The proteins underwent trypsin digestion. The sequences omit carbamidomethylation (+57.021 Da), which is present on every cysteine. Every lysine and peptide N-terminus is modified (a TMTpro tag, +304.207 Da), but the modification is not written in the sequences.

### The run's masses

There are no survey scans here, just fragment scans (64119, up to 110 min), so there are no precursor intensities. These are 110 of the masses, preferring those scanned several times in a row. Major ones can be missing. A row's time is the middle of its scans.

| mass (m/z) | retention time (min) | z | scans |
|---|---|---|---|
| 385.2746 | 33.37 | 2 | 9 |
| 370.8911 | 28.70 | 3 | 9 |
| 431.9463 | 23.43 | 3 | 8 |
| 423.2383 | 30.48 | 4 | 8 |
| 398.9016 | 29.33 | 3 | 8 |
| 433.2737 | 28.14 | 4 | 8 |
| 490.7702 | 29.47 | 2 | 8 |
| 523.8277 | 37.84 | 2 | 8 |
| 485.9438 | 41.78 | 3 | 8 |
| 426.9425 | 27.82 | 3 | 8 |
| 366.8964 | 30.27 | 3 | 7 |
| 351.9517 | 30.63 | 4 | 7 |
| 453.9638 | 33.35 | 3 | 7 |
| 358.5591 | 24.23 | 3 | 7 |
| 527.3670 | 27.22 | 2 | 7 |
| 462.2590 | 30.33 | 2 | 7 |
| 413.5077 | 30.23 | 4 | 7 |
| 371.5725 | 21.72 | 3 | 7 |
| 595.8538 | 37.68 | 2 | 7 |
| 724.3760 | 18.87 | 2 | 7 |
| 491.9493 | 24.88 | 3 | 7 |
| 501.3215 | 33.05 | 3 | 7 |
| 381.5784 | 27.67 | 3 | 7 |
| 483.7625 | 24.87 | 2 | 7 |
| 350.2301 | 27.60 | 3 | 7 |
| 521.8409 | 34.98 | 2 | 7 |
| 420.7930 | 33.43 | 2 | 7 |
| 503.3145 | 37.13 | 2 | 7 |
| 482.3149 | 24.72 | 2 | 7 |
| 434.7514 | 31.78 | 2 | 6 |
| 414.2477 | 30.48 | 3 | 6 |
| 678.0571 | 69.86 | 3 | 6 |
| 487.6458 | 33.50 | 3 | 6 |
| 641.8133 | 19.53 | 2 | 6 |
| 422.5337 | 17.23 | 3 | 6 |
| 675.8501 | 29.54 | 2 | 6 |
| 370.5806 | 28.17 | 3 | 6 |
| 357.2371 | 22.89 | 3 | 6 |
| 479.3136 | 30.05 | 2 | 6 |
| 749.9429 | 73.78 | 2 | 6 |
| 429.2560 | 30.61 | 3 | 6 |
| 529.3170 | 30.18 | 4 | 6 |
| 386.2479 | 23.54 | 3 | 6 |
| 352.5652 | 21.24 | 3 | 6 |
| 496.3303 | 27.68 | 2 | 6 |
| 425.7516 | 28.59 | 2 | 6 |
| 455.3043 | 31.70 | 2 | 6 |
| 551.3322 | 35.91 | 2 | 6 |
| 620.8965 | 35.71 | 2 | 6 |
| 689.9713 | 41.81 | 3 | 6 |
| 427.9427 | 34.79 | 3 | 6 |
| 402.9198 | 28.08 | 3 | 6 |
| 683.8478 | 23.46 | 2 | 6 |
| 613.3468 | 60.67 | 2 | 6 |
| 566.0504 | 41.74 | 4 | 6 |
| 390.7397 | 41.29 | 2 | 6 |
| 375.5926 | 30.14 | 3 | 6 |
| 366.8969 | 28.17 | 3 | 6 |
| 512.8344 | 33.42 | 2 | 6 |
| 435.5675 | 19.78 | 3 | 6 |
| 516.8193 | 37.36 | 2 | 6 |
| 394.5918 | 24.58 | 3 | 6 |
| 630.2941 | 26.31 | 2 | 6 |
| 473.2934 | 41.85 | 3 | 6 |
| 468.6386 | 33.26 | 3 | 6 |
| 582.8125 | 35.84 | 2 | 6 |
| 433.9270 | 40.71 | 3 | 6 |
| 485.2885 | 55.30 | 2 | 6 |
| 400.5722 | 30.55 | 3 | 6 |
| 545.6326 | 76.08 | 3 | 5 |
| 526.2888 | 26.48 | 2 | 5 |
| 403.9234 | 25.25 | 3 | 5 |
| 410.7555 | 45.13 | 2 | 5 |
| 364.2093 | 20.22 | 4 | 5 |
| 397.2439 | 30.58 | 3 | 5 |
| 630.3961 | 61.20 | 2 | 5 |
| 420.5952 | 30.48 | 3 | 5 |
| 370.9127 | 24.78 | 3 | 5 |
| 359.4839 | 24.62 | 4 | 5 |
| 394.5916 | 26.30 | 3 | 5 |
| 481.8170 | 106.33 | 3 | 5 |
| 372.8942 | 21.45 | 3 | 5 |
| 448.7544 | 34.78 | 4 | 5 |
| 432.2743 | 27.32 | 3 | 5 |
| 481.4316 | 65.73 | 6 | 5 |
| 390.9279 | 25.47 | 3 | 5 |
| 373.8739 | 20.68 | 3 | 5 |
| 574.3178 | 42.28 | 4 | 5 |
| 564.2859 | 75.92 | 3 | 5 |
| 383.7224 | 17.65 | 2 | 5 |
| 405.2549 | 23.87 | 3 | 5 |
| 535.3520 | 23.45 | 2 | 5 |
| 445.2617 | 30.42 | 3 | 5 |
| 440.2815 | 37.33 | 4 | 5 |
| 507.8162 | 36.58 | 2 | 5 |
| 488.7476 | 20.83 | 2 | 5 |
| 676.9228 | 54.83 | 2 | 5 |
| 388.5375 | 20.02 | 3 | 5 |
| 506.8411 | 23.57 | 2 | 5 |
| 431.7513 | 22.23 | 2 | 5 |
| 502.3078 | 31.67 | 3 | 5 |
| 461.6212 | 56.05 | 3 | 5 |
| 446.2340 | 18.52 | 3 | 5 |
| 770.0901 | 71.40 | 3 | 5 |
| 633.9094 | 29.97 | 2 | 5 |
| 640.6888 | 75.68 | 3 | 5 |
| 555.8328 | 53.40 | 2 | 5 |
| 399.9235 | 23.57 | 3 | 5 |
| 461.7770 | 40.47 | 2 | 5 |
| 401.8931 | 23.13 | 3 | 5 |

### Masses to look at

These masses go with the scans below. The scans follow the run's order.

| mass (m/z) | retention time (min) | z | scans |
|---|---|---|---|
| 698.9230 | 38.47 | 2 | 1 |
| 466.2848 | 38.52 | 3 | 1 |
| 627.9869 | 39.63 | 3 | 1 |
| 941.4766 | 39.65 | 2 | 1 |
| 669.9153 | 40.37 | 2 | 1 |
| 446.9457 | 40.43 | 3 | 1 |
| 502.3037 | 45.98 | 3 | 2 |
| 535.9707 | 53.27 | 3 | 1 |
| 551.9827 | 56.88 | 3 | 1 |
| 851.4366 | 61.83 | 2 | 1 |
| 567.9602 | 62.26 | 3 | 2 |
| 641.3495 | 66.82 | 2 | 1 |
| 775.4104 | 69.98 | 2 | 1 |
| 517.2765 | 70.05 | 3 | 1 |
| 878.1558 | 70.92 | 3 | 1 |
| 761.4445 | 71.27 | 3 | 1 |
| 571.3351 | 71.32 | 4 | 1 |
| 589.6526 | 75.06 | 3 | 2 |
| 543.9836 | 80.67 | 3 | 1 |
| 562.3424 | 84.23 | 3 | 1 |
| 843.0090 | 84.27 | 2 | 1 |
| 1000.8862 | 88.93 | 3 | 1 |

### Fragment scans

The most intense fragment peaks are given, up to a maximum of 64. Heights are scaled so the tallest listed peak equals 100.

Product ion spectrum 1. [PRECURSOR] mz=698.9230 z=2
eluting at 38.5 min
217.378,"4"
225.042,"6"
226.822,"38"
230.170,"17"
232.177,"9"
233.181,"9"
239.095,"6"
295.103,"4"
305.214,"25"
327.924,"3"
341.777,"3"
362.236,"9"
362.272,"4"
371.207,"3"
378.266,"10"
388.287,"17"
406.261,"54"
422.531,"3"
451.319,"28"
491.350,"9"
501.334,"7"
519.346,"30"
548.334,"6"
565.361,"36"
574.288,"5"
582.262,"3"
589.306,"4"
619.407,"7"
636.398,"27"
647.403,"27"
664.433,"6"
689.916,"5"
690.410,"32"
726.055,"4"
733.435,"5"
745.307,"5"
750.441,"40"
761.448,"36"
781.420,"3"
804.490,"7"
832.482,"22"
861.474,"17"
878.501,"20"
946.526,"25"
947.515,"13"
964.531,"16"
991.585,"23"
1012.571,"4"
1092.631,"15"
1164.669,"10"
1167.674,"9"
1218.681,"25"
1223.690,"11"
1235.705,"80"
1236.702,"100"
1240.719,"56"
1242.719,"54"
Assigned peaks:
451.319  y1 +K
565.361  y2 +N
636.398  y3 +A
750.441  y4 +N
878.501  y5 +Q
991.585  y6 +I
406.261  b1 +T
519.346  b2 +I
647.403  b3 +Q
761.448  b4 +N
832.482  b5 +A
946.526  b6 +N
548.334  y2-NH3
861.474  y5-NH3
501.334  b2-H2O
378.266  a1
491.350  a2
619.407  a3
804.490  a5
689.916  p-H2O²⁺
690.410  p-NH3²⁺
305.214  intact tag
Sequence: TIQNANK
Probability: 99%

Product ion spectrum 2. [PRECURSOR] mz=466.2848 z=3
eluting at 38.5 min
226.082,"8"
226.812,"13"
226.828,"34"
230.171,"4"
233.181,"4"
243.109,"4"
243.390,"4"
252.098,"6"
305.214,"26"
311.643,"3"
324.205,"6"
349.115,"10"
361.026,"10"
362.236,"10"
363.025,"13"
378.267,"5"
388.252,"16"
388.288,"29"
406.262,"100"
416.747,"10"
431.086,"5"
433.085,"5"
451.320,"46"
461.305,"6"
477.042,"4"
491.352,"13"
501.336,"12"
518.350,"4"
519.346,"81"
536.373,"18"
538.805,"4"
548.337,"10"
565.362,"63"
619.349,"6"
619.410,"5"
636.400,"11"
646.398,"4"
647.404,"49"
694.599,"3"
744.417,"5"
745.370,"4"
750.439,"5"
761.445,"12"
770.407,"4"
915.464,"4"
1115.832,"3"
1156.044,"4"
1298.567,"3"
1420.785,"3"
Same neutral mass as scan 1, at another charge and at about the same time. Shared peaks include scan 1's b1, b2, b3, b4, y1, y2, y3 and y4.
Assigned peaks:
451.320  y1 +K
565.362  y2 +N
636.400  y3 +A
750.439  y4 +N
406.262  b1 +T
519.346  b2 +I
647.404  b3 +Q
761.445  b4 +N
548.337  y2-NH3
501.336  b2-H2O
744.417  b4-NH3
378.267  a1
491.352  a2
619.410  a3
243.109  QN internal
305.214  intact tag
Sequence: TIQNANK
Probability: 99%

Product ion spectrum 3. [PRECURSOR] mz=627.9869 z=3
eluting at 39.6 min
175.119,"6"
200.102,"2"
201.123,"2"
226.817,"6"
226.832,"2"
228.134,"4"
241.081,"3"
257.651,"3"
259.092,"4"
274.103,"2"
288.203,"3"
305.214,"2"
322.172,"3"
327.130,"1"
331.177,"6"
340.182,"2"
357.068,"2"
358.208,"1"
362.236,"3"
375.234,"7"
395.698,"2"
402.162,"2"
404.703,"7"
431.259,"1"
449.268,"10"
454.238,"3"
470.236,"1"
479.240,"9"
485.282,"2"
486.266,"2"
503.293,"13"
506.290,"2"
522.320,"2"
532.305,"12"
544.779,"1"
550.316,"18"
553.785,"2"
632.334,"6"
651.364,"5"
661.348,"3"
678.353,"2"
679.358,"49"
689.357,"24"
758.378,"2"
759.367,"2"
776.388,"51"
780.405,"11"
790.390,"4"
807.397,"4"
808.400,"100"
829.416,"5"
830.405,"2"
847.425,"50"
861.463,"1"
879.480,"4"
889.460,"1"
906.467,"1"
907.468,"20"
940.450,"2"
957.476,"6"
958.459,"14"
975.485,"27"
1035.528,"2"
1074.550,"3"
Assigned peaks:
175.119  y1 +R
288.203  y2 +L
375.234  y3 +S
503.293  y4 +Q
632.334  y5 +E
689.357  y6 +G
776.388  y7 +S
847.425  y8 +A
975.485  y9 +Q
1074.550  y10 +V
362.236  b1 +G
449.268  b2 +S
550.316  b3 +T
679.358  b4 +E
808.400  b5 +E
907.468  b6 +V
1035.528  b7 +Q
358.208  y3-NH3
485.282  y4-H2O
486.266  y4-NH3
758.378  y7-H2O
759.367  y7-NH3
829.416  y8-H2O
830.405  y8-NH3
957.476  y9-H2O
958.459  y9-NH3
479.240  y9-H2O²⁺
431.259  b2-H2O
532.305  b3-H2O
661.348  b4-H2O
790.390  b5-H2O
889.460  b6-H2O
522.320  a3
651.364  a4
780.405  a5
200.102  QA internal
201.123  SL internal
228.134  VQ internal
241.081  EE-H2O internal
259.092  EE internal
274.103  SGE internal
402.162  SGEQ internal
305.214  intact tag
Sequence: GSTEEVQASGEQSLR
Probability: 99%

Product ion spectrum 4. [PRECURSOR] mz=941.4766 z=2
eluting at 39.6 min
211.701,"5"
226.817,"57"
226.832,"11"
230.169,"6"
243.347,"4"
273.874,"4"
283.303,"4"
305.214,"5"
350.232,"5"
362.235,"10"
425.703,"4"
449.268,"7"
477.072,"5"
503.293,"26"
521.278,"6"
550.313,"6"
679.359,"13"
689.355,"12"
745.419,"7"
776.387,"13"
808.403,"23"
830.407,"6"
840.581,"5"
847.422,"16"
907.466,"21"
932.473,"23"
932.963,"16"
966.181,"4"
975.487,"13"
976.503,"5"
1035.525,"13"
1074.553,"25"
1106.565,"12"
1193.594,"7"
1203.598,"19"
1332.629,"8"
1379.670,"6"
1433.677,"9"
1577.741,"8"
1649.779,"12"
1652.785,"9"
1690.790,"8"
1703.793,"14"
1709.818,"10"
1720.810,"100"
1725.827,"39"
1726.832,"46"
The same neutral mass as scan 3, at another charge and at about the same time. Recurring here: scan 3's b6, b7, y4, y6, y7, y8, y9 and y10.
Assigned peaks:
503.293  y4
689.355  y6 +GE
776.387  y7 +S
847.422  y8 +A
975.487  y9 +Q
1074.553  y10 +V
1203.598  y11 +E
1332.629  y12 +E
1433.677  y13 +T
362.235  b1 +G
449.268  b2 +S
550.313  b3 +T
679.359  b4 +E
808.403  b5 +E
907.466  b6 +V
1035.525  b7 +Q
1106.565  b8 +A
1193.594  b9 +S
1379.670  b11 +GE
830.407  y8-NH3
1577.741  b13-NH3
1690.790  b14-NH3
932.473  p-H2O²⁺
932.963  p-NH3²⁺
305.214  intact tag
Sequence: GSTEEVQASGEQSLR
Probability: 99%

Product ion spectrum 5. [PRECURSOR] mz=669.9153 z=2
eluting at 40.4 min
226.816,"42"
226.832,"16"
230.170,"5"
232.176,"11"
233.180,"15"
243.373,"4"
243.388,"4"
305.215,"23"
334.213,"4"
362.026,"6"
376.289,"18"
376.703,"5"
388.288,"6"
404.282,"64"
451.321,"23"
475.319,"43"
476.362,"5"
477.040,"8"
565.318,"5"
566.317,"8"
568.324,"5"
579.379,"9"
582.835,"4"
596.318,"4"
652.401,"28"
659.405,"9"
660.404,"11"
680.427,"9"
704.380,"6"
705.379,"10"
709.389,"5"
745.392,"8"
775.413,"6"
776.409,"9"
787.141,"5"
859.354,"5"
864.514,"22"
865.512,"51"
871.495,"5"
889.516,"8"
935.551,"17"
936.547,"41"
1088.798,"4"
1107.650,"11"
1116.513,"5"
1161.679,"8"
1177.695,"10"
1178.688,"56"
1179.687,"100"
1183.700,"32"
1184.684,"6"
Assigned peaks:
451.321  y1 +K
579.379  y2 +Q
680.427  y3 +T
864.514  y5 +PS
935.551  y6 +A
404.282  b1 +V
475.319  b2 +A
659.405  b4 +PS
376.289  a1
305.215  intact tag
Sequence: VAPSTQK
Probability: 95%

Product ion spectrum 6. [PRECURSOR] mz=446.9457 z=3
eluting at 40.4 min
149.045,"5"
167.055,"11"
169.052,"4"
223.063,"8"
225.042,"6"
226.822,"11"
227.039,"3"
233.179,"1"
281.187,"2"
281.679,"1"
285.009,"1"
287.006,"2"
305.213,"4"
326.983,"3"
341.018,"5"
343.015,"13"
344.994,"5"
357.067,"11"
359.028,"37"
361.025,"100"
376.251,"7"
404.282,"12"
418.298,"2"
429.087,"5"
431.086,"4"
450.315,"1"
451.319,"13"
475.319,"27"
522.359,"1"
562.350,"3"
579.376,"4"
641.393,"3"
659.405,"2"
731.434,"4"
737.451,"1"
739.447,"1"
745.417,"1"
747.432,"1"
Same neutral mass as scan 5, at another charge and at about the same time. Recurring here: scan 5's b1, b2, b4, y1 and y2.
Assigned peaks:
451.319  y1 +K
579.376  y2 +Q
404.282  b1 +V
475.319  b2 +A
659.405  b4 +PS
562.350  y2-NH3
281.679  y2-NH3²⁺
641.393  b4-H2O
305.213  intact tag
Sequence: VAPSTQK
Probability: 99%

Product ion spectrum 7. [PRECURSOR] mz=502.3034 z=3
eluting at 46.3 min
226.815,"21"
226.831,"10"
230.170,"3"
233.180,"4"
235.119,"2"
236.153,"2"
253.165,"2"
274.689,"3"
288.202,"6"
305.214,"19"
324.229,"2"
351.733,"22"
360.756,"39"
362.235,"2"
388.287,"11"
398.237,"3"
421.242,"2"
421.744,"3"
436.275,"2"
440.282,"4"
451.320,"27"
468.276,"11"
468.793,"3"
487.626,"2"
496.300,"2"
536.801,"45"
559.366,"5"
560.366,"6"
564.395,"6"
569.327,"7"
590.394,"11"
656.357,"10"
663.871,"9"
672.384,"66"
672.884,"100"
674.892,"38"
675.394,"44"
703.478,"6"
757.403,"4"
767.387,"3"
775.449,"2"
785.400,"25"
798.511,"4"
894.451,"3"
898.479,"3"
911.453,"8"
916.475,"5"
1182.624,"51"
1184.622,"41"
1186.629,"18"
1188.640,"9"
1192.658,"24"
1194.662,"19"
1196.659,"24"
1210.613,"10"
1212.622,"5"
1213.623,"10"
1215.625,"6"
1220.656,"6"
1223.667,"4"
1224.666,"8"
Assigned peaks:
451.320  y1 +K
360.756  y3²⁺ +LR
468.793  y5²⁺ +SE
468.276  b1 +Y
569.327  b2 +T
656.357  b3 +S
785.400  b4 +E
898.479  b5 +L
590.394  y2-NH3
703.478  y3-NH3
767.387  b4-H2O
440.282  a1
757.403  a4
496.300  p-H2O³⁺
305.214  intact tag
Sequence: YTSELRK
Probability: 98%

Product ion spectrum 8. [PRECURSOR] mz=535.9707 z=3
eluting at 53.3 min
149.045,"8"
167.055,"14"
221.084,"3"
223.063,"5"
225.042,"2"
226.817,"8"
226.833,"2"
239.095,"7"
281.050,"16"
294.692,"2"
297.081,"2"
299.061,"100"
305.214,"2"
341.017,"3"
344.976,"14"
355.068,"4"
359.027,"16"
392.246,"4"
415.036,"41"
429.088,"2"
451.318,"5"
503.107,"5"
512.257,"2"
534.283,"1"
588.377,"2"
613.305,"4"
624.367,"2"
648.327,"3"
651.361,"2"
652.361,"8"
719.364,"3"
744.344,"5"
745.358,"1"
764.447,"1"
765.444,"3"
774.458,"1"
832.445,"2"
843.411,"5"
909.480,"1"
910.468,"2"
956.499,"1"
Assigned peaks:
451.318  y1 +K
588.377  y2 +H
294.692  y2²⁺
774.458  y3 +W
534.283  b3 +GGD
648.327  b4 +N
719.364  b5 +A
832.445  b6 +L
305.214  intact tag
Sequence: GGDNALWHK
Probability: 90%
Likely also present: SPYIVMTHAER (3+, m/z 536.62): y4 512.257, y5 613.305, b3 652.361, y6 744.344, b4 765.444, y7 843.411, y8 956.499

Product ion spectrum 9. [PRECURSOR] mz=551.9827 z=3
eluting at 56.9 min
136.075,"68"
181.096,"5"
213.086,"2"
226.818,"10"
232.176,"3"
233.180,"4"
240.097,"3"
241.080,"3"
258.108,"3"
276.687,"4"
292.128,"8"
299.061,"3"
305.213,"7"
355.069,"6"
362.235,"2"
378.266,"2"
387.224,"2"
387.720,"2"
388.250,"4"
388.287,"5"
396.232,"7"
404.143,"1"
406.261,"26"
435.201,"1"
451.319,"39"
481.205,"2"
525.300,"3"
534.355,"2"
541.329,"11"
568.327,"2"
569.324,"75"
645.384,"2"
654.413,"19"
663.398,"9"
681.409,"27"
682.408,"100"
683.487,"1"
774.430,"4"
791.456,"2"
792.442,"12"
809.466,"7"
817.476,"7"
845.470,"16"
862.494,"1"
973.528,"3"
Assigned peaks:
451.319  y1 +K
276.687  y2²⁺ +T
681.409  y3 +E
809.466  y4 +Q
406.261  b1 +T
569.324  b2 +Y
682.408  b3 +L
845.470  b4 +Y
973.528  b5 +Q
534.355  y2-H2O
663.398  y3-H2O
791.456  y4-H2O
792.442  y4-NH3
396.232  y4-H2O²⁺
378.266  a1
541.329  a2
654.413  a3
817.476  a4
240.097  QE-H2O internal
258.108  QE internal
292.128  YQ internal
136.075  imm(Y)
305.213  intact tag
Sequence: TYLYQETK
Probability: 99%

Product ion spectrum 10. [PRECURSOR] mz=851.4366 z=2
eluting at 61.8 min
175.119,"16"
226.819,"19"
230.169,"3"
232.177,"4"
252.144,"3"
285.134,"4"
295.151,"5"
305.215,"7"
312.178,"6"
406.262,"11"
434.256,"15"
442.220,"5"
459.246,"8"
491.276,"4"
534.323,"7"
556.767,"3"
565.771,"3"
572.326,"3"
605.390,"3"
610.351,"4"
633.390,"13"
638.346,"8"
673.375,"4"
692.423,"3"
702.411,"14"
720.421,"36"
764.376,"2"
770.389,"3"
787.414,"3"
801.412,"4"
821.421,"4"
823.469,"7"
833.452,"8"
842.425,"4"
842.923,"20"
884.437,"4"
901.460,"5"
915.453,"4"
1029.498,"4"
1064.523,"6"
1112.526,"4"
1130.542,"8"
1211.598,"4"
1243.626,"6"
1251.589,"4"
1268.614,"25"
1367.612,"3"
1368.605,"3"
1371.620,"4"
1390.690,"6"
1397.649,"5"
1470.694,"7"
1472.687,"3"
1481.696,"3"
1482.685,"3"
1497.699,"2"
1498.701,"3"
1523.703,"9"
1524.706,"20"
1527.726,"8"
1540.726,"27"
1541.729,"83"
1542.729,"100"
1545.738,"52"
Assigned peaks:
175.119  y1 +R
312.178  y2 +H
459.246  y3 +F
572.326  y4 +I
673.375  y5 +T
787.414  y6 +N
901.460  y7 +N
1064.523  y8 +Y
1211.598  y9 +F
1268.614  y10 +G
434.256  b1 +E
491.276  b2 +G
638.346  b3 +F
801.412  b4 +Y
915.453  b5 +N
1029.498  b6 +N
1130.542  b7 +T
1243.626  b8 +I
1390.690  b9 +F
764.376  b10²⁺ +H
295.151  y2-NH3
442.220  y3-NH3
770.389  y6-NH3
884.437  y7-NH3
1251.589  y10-NH3
1112.526  b7-H2O
406.262  a1
610.351  a3
842.425  p-H2O²⁺
842.923  p-NH3²⁺
305.215  intact tag
Sequence: EGFYNNTIFHR
Probability: 99%

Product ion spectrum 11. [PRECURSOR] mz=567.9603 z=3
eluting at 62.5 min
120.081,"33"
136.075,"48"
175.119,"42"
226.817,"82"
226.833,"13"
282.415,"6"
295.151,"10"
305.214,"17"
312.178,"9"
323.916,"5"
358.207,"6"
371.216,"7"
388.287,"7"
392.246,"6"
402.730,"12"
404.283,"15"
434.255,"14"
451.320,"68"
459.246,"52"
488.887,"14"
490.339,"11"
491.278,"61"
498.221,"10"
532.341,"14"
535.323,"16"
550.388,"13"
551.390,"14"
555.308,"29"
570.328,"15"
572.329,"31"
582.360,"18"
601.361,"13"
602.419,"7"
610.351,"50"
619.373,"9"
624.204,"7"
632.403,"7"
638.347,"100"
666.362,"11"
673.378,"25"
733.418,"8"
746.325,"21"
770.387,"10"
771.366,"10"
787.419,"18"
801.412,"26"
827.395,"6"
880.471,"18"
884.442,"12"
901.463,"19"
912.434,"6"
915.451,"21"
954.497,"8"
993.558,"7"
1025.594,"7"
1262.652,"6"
Same neutral mass as scan 10, in a different charge state. The peaks in common include that scan's b5, y1, y2, y3, y4, y5, y6 and y7.
Assigned peaks:
175.119  y1 +R
312.178  y2 +H
459.246  y3 +F
572.329  y4 +I
673.378  y5 +T
787.419  y6 +N
901.463  y7 +N
434.255  b1 +E
491.278  b2 +G
638.347  b3 +F
801.412  b4 +Y
915.451  b5 +N
295.151  y2-NH3
555.308  y4-NH3
770.387  y6-NH3
884.442  y7-NH3
610.351  a3
120.081  imm(F)
136.075  imm(Y)
305.214  intact tag
Sequence: EGFYNNTIFHR
Probability: 99%

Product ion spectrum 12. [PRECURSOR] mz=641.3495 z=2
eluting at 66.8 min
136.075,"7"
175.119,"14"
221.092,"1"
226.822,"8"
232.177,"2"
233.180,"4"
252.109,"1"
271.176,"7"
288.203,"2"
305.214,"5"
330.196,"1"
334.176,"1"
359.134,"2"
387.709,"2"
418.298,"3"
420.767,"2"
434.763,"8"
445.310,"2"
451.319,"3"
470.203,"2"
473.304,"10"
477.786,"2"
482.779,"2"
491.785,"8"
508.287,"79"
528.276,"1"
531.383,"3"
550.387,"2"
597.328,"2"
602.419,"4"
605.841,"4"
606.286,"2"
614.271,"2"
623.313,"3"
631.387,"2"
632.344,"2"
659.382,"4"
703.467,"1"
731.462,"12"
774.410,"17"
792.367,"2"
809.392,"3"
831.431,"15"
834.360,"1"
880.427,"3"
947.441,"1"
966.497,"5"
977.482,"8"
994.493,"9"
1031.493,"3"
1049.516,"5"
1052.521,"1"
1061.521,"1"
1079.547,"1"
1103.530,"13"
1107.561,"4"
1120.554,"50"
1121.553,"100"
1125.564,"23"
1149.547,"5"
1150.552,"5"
Assigned peaks:
175.119  y1 +R
288.203  y2 +L
508.287  y4 +GY
623.313  y5 +D
809.392  y6 +W
880.427  y7 +A
473.304  b2 +PA
659.382  b3 +W
774.410  b4 +D
831.431  b5 +G
994.493  b6 +Y
271.176  y2-NH3
606.286  y5-NH3
792.367  y6-NH3
445.310  a2
631.387  a3
966.497  a6
632.344  p-H2O²⁺
334.176  GYL internal
359.134  WDG internal
136.075  imm(Y)
305.214  intact tag
Sequence: PAWDGYLR
Probability: 99%

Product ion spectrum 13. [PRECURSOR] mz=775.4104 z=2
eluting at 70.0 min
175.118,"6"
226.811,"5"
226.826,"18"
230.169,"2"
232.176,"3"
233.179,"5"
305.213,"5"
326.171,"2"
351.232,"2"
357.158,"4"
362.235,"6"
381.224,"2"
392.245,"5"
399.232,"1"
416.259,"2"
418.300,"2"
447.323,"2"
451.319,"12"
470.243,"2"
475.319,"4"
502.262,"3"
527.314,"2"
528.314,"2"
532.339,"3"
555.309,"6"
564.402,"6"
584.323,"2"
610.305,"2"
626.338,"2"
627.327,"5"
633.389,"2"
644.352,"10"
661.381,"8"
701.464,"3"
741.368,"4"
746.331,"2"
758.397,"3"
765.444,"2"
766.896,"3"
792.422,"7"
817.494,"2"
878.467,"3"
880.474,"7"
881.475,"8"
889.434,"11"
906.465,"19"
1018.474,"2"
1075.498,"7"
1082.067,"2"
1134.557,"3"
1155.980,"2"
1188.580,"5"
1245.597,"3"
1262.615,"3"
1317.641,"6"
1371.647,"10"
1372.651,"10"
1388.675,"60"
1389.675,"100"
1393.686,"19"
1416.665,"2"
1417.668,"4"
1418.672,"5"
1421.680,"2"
Assigned peaks:
175.118  y1 +R
416.259  y3 +QL
644.352  y5 +PM
758.397  y6 +N
889.434  y7 +M
1018.474  y8 +E
1075.498  y9 +G
1188.580  y10 +L
362.235  b1 +G
475.319  b2 +L
532.339  b3 +G
661.381  b4 +E
792.422  b5 +M
906.465  b6 +N
1134.557  b8 +PM
1262.615  b9 +Q
399.232  y3-NH3
627.327  y5-NH3
741.368  y6-NH3
1245.597  b9-NH3
447.323  a2
633.389  a4
878.467  a6
766.896  p-NH3²⁺
357.158  PMQ internal
470.243  PMQL internal
305.213  intact tag
Sequence: GLGEMNPMQLR
Probability: 99%

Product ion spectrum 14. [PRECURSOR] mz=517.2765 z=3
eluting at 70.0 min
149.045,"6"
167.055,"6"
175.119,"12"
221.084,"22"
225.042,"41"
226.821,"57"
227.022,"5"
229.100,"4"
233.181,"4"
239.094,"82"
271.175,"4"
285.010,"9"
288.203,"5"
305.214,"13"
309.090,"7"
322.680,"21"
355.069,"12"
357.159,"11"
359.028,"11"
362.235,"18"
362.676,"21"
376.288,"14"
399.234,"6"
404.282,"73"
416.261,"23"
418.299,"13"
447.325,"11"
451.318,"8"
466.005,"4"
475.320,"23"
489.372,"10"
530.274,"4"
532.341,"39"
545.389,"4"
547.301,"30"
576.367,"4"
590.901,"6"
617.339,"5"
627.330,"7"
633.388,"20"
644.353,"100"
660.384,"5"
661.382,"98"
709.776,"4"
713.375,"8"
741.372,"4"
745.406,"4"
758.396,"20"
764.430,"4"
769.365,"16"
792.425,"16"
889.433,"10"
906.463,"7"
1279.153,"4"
Same neutral mass as scan 13, at another charge and at about the same time. The peaks in common include scan 13's b4, b5, b6, y1, y3, y5, y6 and y7.
Assigned peaks:
175.119  y1 +R
288.203  y2 +L
416.261  y3 +Q
547.301  y4 +M
644.353  y5 +P
322.680  y5²⁺
758.396  y6 +N
889.433  y7 +M
362.235  b1 +G
475.320  b2 +L
532.341  b3 +G
661.382  b4 +E
792.425  b5 +M
906.463  b6 +N
271.175  y2-NH3
399.234  y3-NH3
530.274  y4-NH3
627.330  y5-NH3
741.372  y6-NH3
447.325  a2
633.388  a4
764.430  a5
229.100  PM internal
357.159  PMQ internal
305.214  intact tag
Sequence: GLGEMNPMQLR
Probability: 99%

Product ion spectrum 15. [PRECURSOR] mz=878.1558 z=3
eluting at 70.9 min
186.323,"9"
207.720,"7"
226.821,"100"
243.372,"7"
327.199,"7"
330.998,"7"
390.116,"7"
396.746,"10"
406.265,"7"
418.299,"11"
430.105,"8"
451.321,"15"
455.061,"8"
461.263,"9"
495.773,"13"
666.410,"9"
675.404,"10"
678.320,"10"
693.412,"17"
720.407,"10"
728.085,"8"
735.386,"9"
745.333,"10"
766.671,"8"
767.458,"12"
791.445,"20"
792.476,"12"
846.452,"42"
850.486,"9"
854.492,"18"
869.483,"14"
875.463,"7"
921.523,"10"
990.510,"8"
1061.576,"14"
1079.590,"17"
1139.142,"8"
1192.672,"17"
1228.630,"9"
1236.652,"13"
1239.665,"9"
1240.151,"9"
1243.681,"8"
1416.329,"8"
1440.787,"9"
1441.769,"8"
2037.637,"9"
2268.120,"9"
Assigned peaks:
451.321  y1 +K
666.410  y3 +NT
767.458  y4 +T
854.492  y5 +S
1440.787  y11
406.265  b1 +T
693.412  b4 +SLS
792.476  b5 +V
921.523  b6 +E
1079.590  b8 +SA
1192.672  b9 +I
675.404  b4-H2O
1061.576  b8-H2O
Sequence: TSLSVESAIPTSTSLSTNTK
Probability: 99%

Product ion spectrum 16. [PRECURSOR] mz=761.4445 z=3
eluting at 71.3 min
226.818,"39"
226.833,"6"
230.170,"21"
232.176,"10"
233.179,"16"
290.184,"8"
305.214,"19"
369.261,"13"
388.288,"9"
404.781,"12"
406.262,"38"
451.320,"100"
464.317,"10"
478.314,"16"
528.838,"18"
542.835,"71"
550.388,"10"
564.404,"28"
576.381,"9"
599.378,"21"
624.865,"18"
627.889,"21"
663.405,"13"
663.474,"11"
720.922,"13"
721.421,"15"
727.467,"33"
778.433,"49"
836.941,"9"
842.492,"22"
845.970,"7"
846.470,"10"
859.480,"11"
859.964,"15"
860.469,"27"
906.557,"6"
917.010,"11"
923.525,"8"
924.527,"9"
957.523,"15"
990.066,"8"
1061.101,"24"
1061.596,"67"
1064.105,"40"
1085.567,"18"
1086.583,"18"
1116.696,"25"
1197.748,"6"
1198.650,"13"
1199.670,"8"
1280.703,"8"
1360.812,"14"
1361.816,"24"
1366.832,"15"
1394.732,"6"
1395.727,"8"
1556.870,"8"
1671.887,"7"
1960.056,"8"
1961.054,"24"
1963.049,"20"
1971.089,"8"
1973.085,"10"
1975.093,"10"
Assigned peaks:
451.320  y1 +K
564.404  y2 +I
727.467  y3 +Y
842.492  y4 +D
957.523  y5 +D
369.261  b1²⁺ +K
404.781  b2²⁺ +A
478.314  b3²⁺ +F
542.835  b4²⁺ +E
1197.748  b5 +I
599.378  b5²⁺
627.889  b6²⁺ +G
663.405  b7²⁺ +A
720.922  b8²⁺ +D
778.433  b9²⁺ +D
859.964  b10²⁺ +Y
305.214  intact tag
721.421  b8²⁺ M+1
860.469  b10²⁺ M+1
Sequence: KAFEIGADDYIK
Probability: 99%

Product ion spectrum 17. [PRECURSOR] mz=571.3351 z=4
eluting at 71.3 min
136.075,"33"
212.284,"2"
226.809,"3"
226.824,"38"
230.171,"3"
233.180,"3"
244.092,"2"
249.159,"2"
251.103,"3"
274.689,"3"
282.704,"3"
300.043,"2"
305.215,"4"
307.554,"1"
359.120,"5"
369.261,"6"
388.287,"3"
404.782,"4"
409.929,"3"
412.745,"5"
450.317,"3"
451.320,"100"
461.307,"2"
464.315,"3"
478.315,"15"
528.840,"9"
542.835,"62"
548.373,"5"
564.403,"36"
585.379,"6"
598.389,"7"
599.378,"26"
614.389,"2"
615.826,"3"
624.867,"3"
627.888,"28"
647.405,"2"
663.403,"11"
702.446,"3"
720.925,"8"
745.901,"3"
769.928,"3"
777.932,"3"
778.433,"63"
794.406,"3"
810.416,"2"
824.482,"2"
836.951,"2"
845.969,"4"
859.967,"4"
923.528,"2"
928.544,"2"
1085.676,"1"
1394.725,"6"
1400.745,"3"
The same neutral mass as scan 16, in a different charge state and at about the same time. Shared peaks include scan 16's b5²⁺, b6²⁺, b7²⁺, b8²⁺, b9²⁺, b10²⁺, y1 and y2.
Assigned peaks:
451.320  y1 +K
564.403  y2 +I
282.704  y2²⁺
369.261  b1²⁺ +K
404.782  b2²⁺ +A
478.315  b3²⁺ +F
542.835  b4²⁺ +E
599.378  b5²⁺ +I
627.888  b6²⁺ +G
663.403  b7²⁺ +A
720.925  b8²⁺ +D
778.433  b9²⁺ +D
859.967  b10²⁺ +Y
824.482  y4-H2O
412.745  y4-H2O²⁺
244.092  GAD internal
359.120  GADD internal
136.075  imm(Y)
305.215  intact tag
Sequence: KAFEIGADDYIK
Probability: 99%

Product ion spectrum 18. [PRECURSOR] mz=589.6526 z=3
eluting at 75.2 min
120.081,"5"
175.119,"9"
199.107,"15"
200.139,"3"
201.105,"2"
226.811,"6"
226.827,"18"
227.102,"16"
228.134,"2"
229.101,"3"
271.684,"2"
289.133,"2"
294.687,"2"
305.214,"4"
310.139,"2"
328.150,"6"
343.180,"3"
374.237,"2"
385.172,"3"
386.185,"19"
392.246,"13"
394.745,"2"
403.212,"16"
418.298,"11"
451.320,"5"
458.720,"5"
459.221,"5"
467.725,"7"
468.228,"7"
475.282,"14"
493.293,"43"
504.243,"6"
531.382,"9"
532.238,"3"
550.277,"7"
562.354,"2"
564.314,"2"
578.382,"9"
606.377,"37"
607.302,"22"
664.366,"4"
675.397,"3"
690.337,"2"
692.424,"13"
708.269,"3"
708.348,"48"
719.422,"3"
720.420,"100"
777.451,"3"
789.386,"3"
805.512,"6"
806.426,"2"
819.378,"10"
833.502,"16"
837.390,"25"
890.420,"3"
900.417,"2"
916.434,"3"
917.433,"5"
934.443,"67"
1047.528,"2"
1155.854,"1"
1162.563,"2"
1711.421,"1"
Assigned peaks:
175.119  y1 +R
403.212  y3 +PM
550.277  y4 +F
607.302  y5 +G
708.348  y6 +T
837.390  y7 +E
934.443  y8 +P
467.725  y8²⁺
1047.528  y9 +L
392.246  b1 +S
493.293  b2 +T
606.377  b3 +L
720.420  b4 +N
833.502  b5 +L
289.133  y2-NH3
386.185  y3-NH3
690.337  y6-H2O
819.378  y7-H2O
916.434  y8-H2O
458.720  y8-H2O²⁺
475.282  b2-H2O
578.382  a3
692.424  a4
805.512  a5
199.107  PE-CO internal
200.139  LN-CO internal
201.105  PM-CO internal
227.102  PE internal
228.134  LN internal
229.101  PM internal
310.139  PET-H2O internal
328.150  PET internal
385.172  PETG internal
532.238  PETGF internal
120.081  imm(F)
305.214  intact tag
459.221  y8-H2O²⁺ M+1
468.228  y8²⁺ M+1
Sequence: STLNLPETGFPMR
Probability: 99%

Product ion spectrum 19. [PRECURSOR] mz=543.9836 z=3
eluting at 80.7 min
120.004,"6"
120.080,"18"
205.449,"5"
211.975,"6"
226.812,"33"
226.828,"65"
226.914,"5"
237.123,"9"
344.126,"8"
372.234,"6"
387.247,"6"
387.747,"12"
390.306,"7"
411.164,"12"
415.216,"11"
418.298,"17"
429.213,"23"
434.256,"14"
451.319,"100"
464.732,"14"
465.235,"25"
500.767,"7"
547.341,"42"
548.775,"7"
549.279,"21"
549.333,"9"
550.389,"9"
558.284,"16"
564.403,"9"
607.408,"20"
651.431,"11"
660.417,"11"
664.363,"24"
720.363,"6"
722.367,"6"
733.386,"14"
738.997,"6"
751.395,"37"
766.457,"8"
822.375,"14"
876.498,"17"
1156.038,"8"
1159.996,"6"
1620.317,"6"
Assigned peaks:
451.319  y1 +K
564.403  y2 +L
651.431  y3 +S
766.457  y4 +D
418.298  b1 +L
549.333  b2 +M
664.363  b3 +D
751.395  b4 +S
733.386  b4-H2O
390.306  a1
Sequence: LMDSIDSLK
Probability: 99%

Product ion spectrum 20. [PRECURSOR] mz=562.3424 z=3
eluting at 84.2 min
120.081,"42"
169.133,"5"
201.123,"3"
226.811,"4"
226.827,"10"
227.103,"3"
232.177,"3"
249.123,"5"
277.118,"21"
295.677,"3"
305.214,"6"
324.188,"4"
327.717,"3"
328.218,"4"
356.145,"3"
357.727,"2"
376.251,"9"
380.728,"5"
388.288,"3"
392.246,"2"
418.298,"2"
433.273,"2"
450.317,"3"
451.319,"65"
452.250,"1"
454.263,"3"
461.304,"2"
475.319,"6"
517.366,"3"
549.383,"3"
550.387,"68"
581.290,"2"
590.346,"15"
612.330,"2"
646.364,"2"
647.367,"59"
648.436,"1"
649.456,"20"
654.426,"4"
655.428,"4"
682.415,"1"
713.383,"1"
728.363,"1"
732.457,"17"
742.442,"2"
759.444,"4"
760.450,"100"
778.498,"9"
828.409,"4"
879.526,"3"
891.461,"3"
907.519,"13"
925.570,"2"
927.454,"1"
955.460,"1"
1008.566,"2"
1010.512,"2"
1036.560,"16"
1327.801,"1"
Assigned peaks:
451.319  y1 +K
550.387  y2 +V
649.456  y3 +V
778.498  y4 +E
925.570  y5 +F
376.251  b1 +A
475.319  b2 +V
590.346  b3 +N[+0.9840]
647.367  b4 +G
760.450  b5 +L
907.519  b6 +F
1036.560  b7 +E
742.442  b5-H2O
732.457  a5
879.526  a6
1008.566  a7
249.123  FE-CO internal
277.118  FE internal
120.081  imm(F)
305.214  intact tag
Sequence: AVN[+0.9840]GLFEVVK
Probability: 99%

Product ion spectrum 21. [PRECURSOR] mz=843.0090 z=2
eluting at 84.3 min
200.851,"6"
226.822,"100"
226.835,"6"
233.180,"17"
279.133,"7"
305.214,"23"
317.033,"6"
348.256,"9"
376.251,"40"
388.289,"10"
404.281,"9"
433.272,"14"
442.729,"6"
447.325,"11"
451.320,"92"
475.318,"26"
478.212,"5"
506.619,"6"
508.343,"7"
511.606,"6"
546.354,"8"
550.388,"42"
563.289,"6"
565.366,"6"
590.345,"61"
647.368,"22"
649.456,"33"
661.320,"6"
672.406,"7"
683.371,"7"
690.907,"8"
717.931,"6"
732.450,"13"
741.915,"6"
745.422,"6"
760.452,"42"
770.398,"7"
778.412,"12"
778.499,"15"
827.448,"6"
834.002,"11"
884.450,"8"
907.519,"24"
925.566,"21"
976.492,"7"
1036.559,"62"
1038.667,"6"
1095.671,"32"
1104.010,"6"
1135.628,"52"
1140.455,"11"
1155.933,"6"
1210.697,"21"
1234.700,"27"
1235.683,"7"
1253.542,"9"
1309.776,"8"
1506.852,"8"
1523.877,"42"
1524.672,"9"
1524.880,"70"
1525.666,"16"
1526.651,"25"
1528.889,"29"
Same neutral mass as scan 20, in a different charge state and at about the same time. Recurring here: scan 20's b5, b6, b7, y1, y2, y3, y4 and y5.
Assigned peaks:
451.320  y1 +K
550.388  y2 +V
649.456  y3 +V
778.499  y4 +E
925.566  y5 +F
1095.671  y7 +GL
1210.697  y8 +N[+0.9840]
1309.776  y9 +V
376.251  b1 +A
475.318  b2 +V
590.345  b3 +N[+0.9840]
647.368  b4 +G
760.452  b5 +L
907.519  b6 +F
1036.559  b7 +E
1135.628  b8 +V
1234.700  b9 +V
348.256  a1
447.325  a2
834.002  p-H2O²⁺
305.214  intact tag
Sequence: AVN[+0.9840]GLFEVVK
Probability: 99%

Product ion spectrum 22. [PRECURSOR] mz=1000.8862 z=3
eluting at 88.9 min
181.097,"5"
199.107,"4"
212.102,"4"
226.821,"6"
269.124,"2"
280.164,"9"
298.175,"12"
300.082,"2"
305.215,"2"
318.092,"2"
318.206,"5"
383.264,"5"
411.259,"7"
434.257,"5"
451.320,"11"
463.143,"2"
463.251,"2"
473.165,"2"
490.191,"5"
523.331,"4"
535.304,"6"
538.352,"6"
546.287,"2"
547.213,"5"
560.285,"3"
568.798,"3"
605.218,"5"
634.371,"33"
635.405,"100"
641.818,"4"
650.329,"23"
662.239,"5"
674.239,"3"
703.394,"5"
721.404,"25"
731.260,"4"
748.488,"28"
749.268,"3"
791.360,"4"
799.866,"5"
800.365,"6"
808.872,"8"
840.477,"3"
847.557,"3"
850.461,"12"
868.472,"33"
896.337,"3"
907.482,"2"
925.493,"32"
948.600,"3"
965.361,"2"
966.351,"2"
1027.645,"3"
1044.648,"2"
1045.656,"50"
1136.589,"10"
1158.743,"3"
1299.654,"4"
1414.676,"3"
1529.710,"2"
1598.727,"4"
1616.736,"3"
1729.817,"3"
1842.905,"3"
Assigned peaks:
451.320  y1 +K
538.352  y2 +S
635.405  y3 +P
318.206  y3²⁺
748.488  y4 +L
847.557  y5 +V
948.600  y6 +T
1045.656  y7 +P
523.331  y7²⁺
1158.743  y8 +I
434.257  b1 +E
535.304  b2 +T
634.371  b3 +V
721.404  b4 +S
868.472  b5 +F
925.493  b6 +G
1136.589  b8 +PN
1299.654  b9 +Y
1414.676  b10 +D
1529.710  b11 +D
1616.736  b12 +S
1729.817  b13 +L
1842.905  b14 +L
1027.645  y7-H2O
703.394  b4-H2O
850.461  b5-H2O
907.482  b6-H2O
1598.727  b12-H2O
840.477  a5
181.097  PT-H2O internal
199.107  PT internal
212.102  PN internal
269.124  GPN internal
280.164  PTV-H2O internal
298.175  PTV internal
300.082  DDS-H2O internal
318.092  DDS internal
411.259  IPTV internal
490.191  PNYD internal
605.218  PNYDD internal
305.215  intact tag
Sequence: ETVSFGPNYDDSLLIPTVLPSK
Probability: 99%

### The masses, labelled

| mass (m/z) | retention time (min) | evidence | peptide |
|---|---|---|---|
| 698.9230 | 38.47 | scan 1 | TIQNANK |
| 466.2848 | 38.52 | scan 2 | TIQNANK |
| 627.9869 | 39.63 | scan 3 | GSTEEVQASGEQSLR |
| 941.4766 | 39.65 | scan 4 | GSTEEVQASGEQSLR |
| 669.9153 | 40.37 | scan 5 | VAPSTQK |
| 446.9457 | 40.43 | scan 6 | VAPSTQK |
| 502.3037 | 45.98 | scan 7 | YTSELRK |
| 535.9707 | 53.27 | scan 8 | GGDNALWHK |
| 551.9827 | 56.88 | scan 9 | TYLYQETK |
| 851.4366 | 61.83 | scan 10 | EGFYNNTIFHR |
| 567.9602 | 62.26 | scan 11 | EGFYNNTIFHR |
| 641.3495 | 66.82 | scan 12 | PAWDGYLR |
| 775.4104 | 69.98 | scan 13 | GLGEMNPMQLR |
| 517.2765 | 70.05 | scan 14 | GLGEMNPMQLR |
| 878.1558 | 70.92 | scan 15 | TSLSVESAIPTSTSLSTNTK |
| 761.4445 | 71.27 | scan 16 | KAFEIGADDYIK |
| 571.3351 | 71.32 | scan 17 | KAFEIGADDYIK |
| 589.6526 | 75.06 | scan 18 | STLNLPETGFPMR |
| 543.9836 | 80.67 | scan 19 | LMDSIDSLK |
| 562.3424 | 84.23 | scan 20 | AVN[+0.9840]GLFEVVK |
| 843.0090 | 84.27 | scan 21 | AVN[+0.9840]GLFEVVK |
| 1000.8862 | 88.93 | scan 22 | ETVSFGPNYDDSLLIPTVLPSK |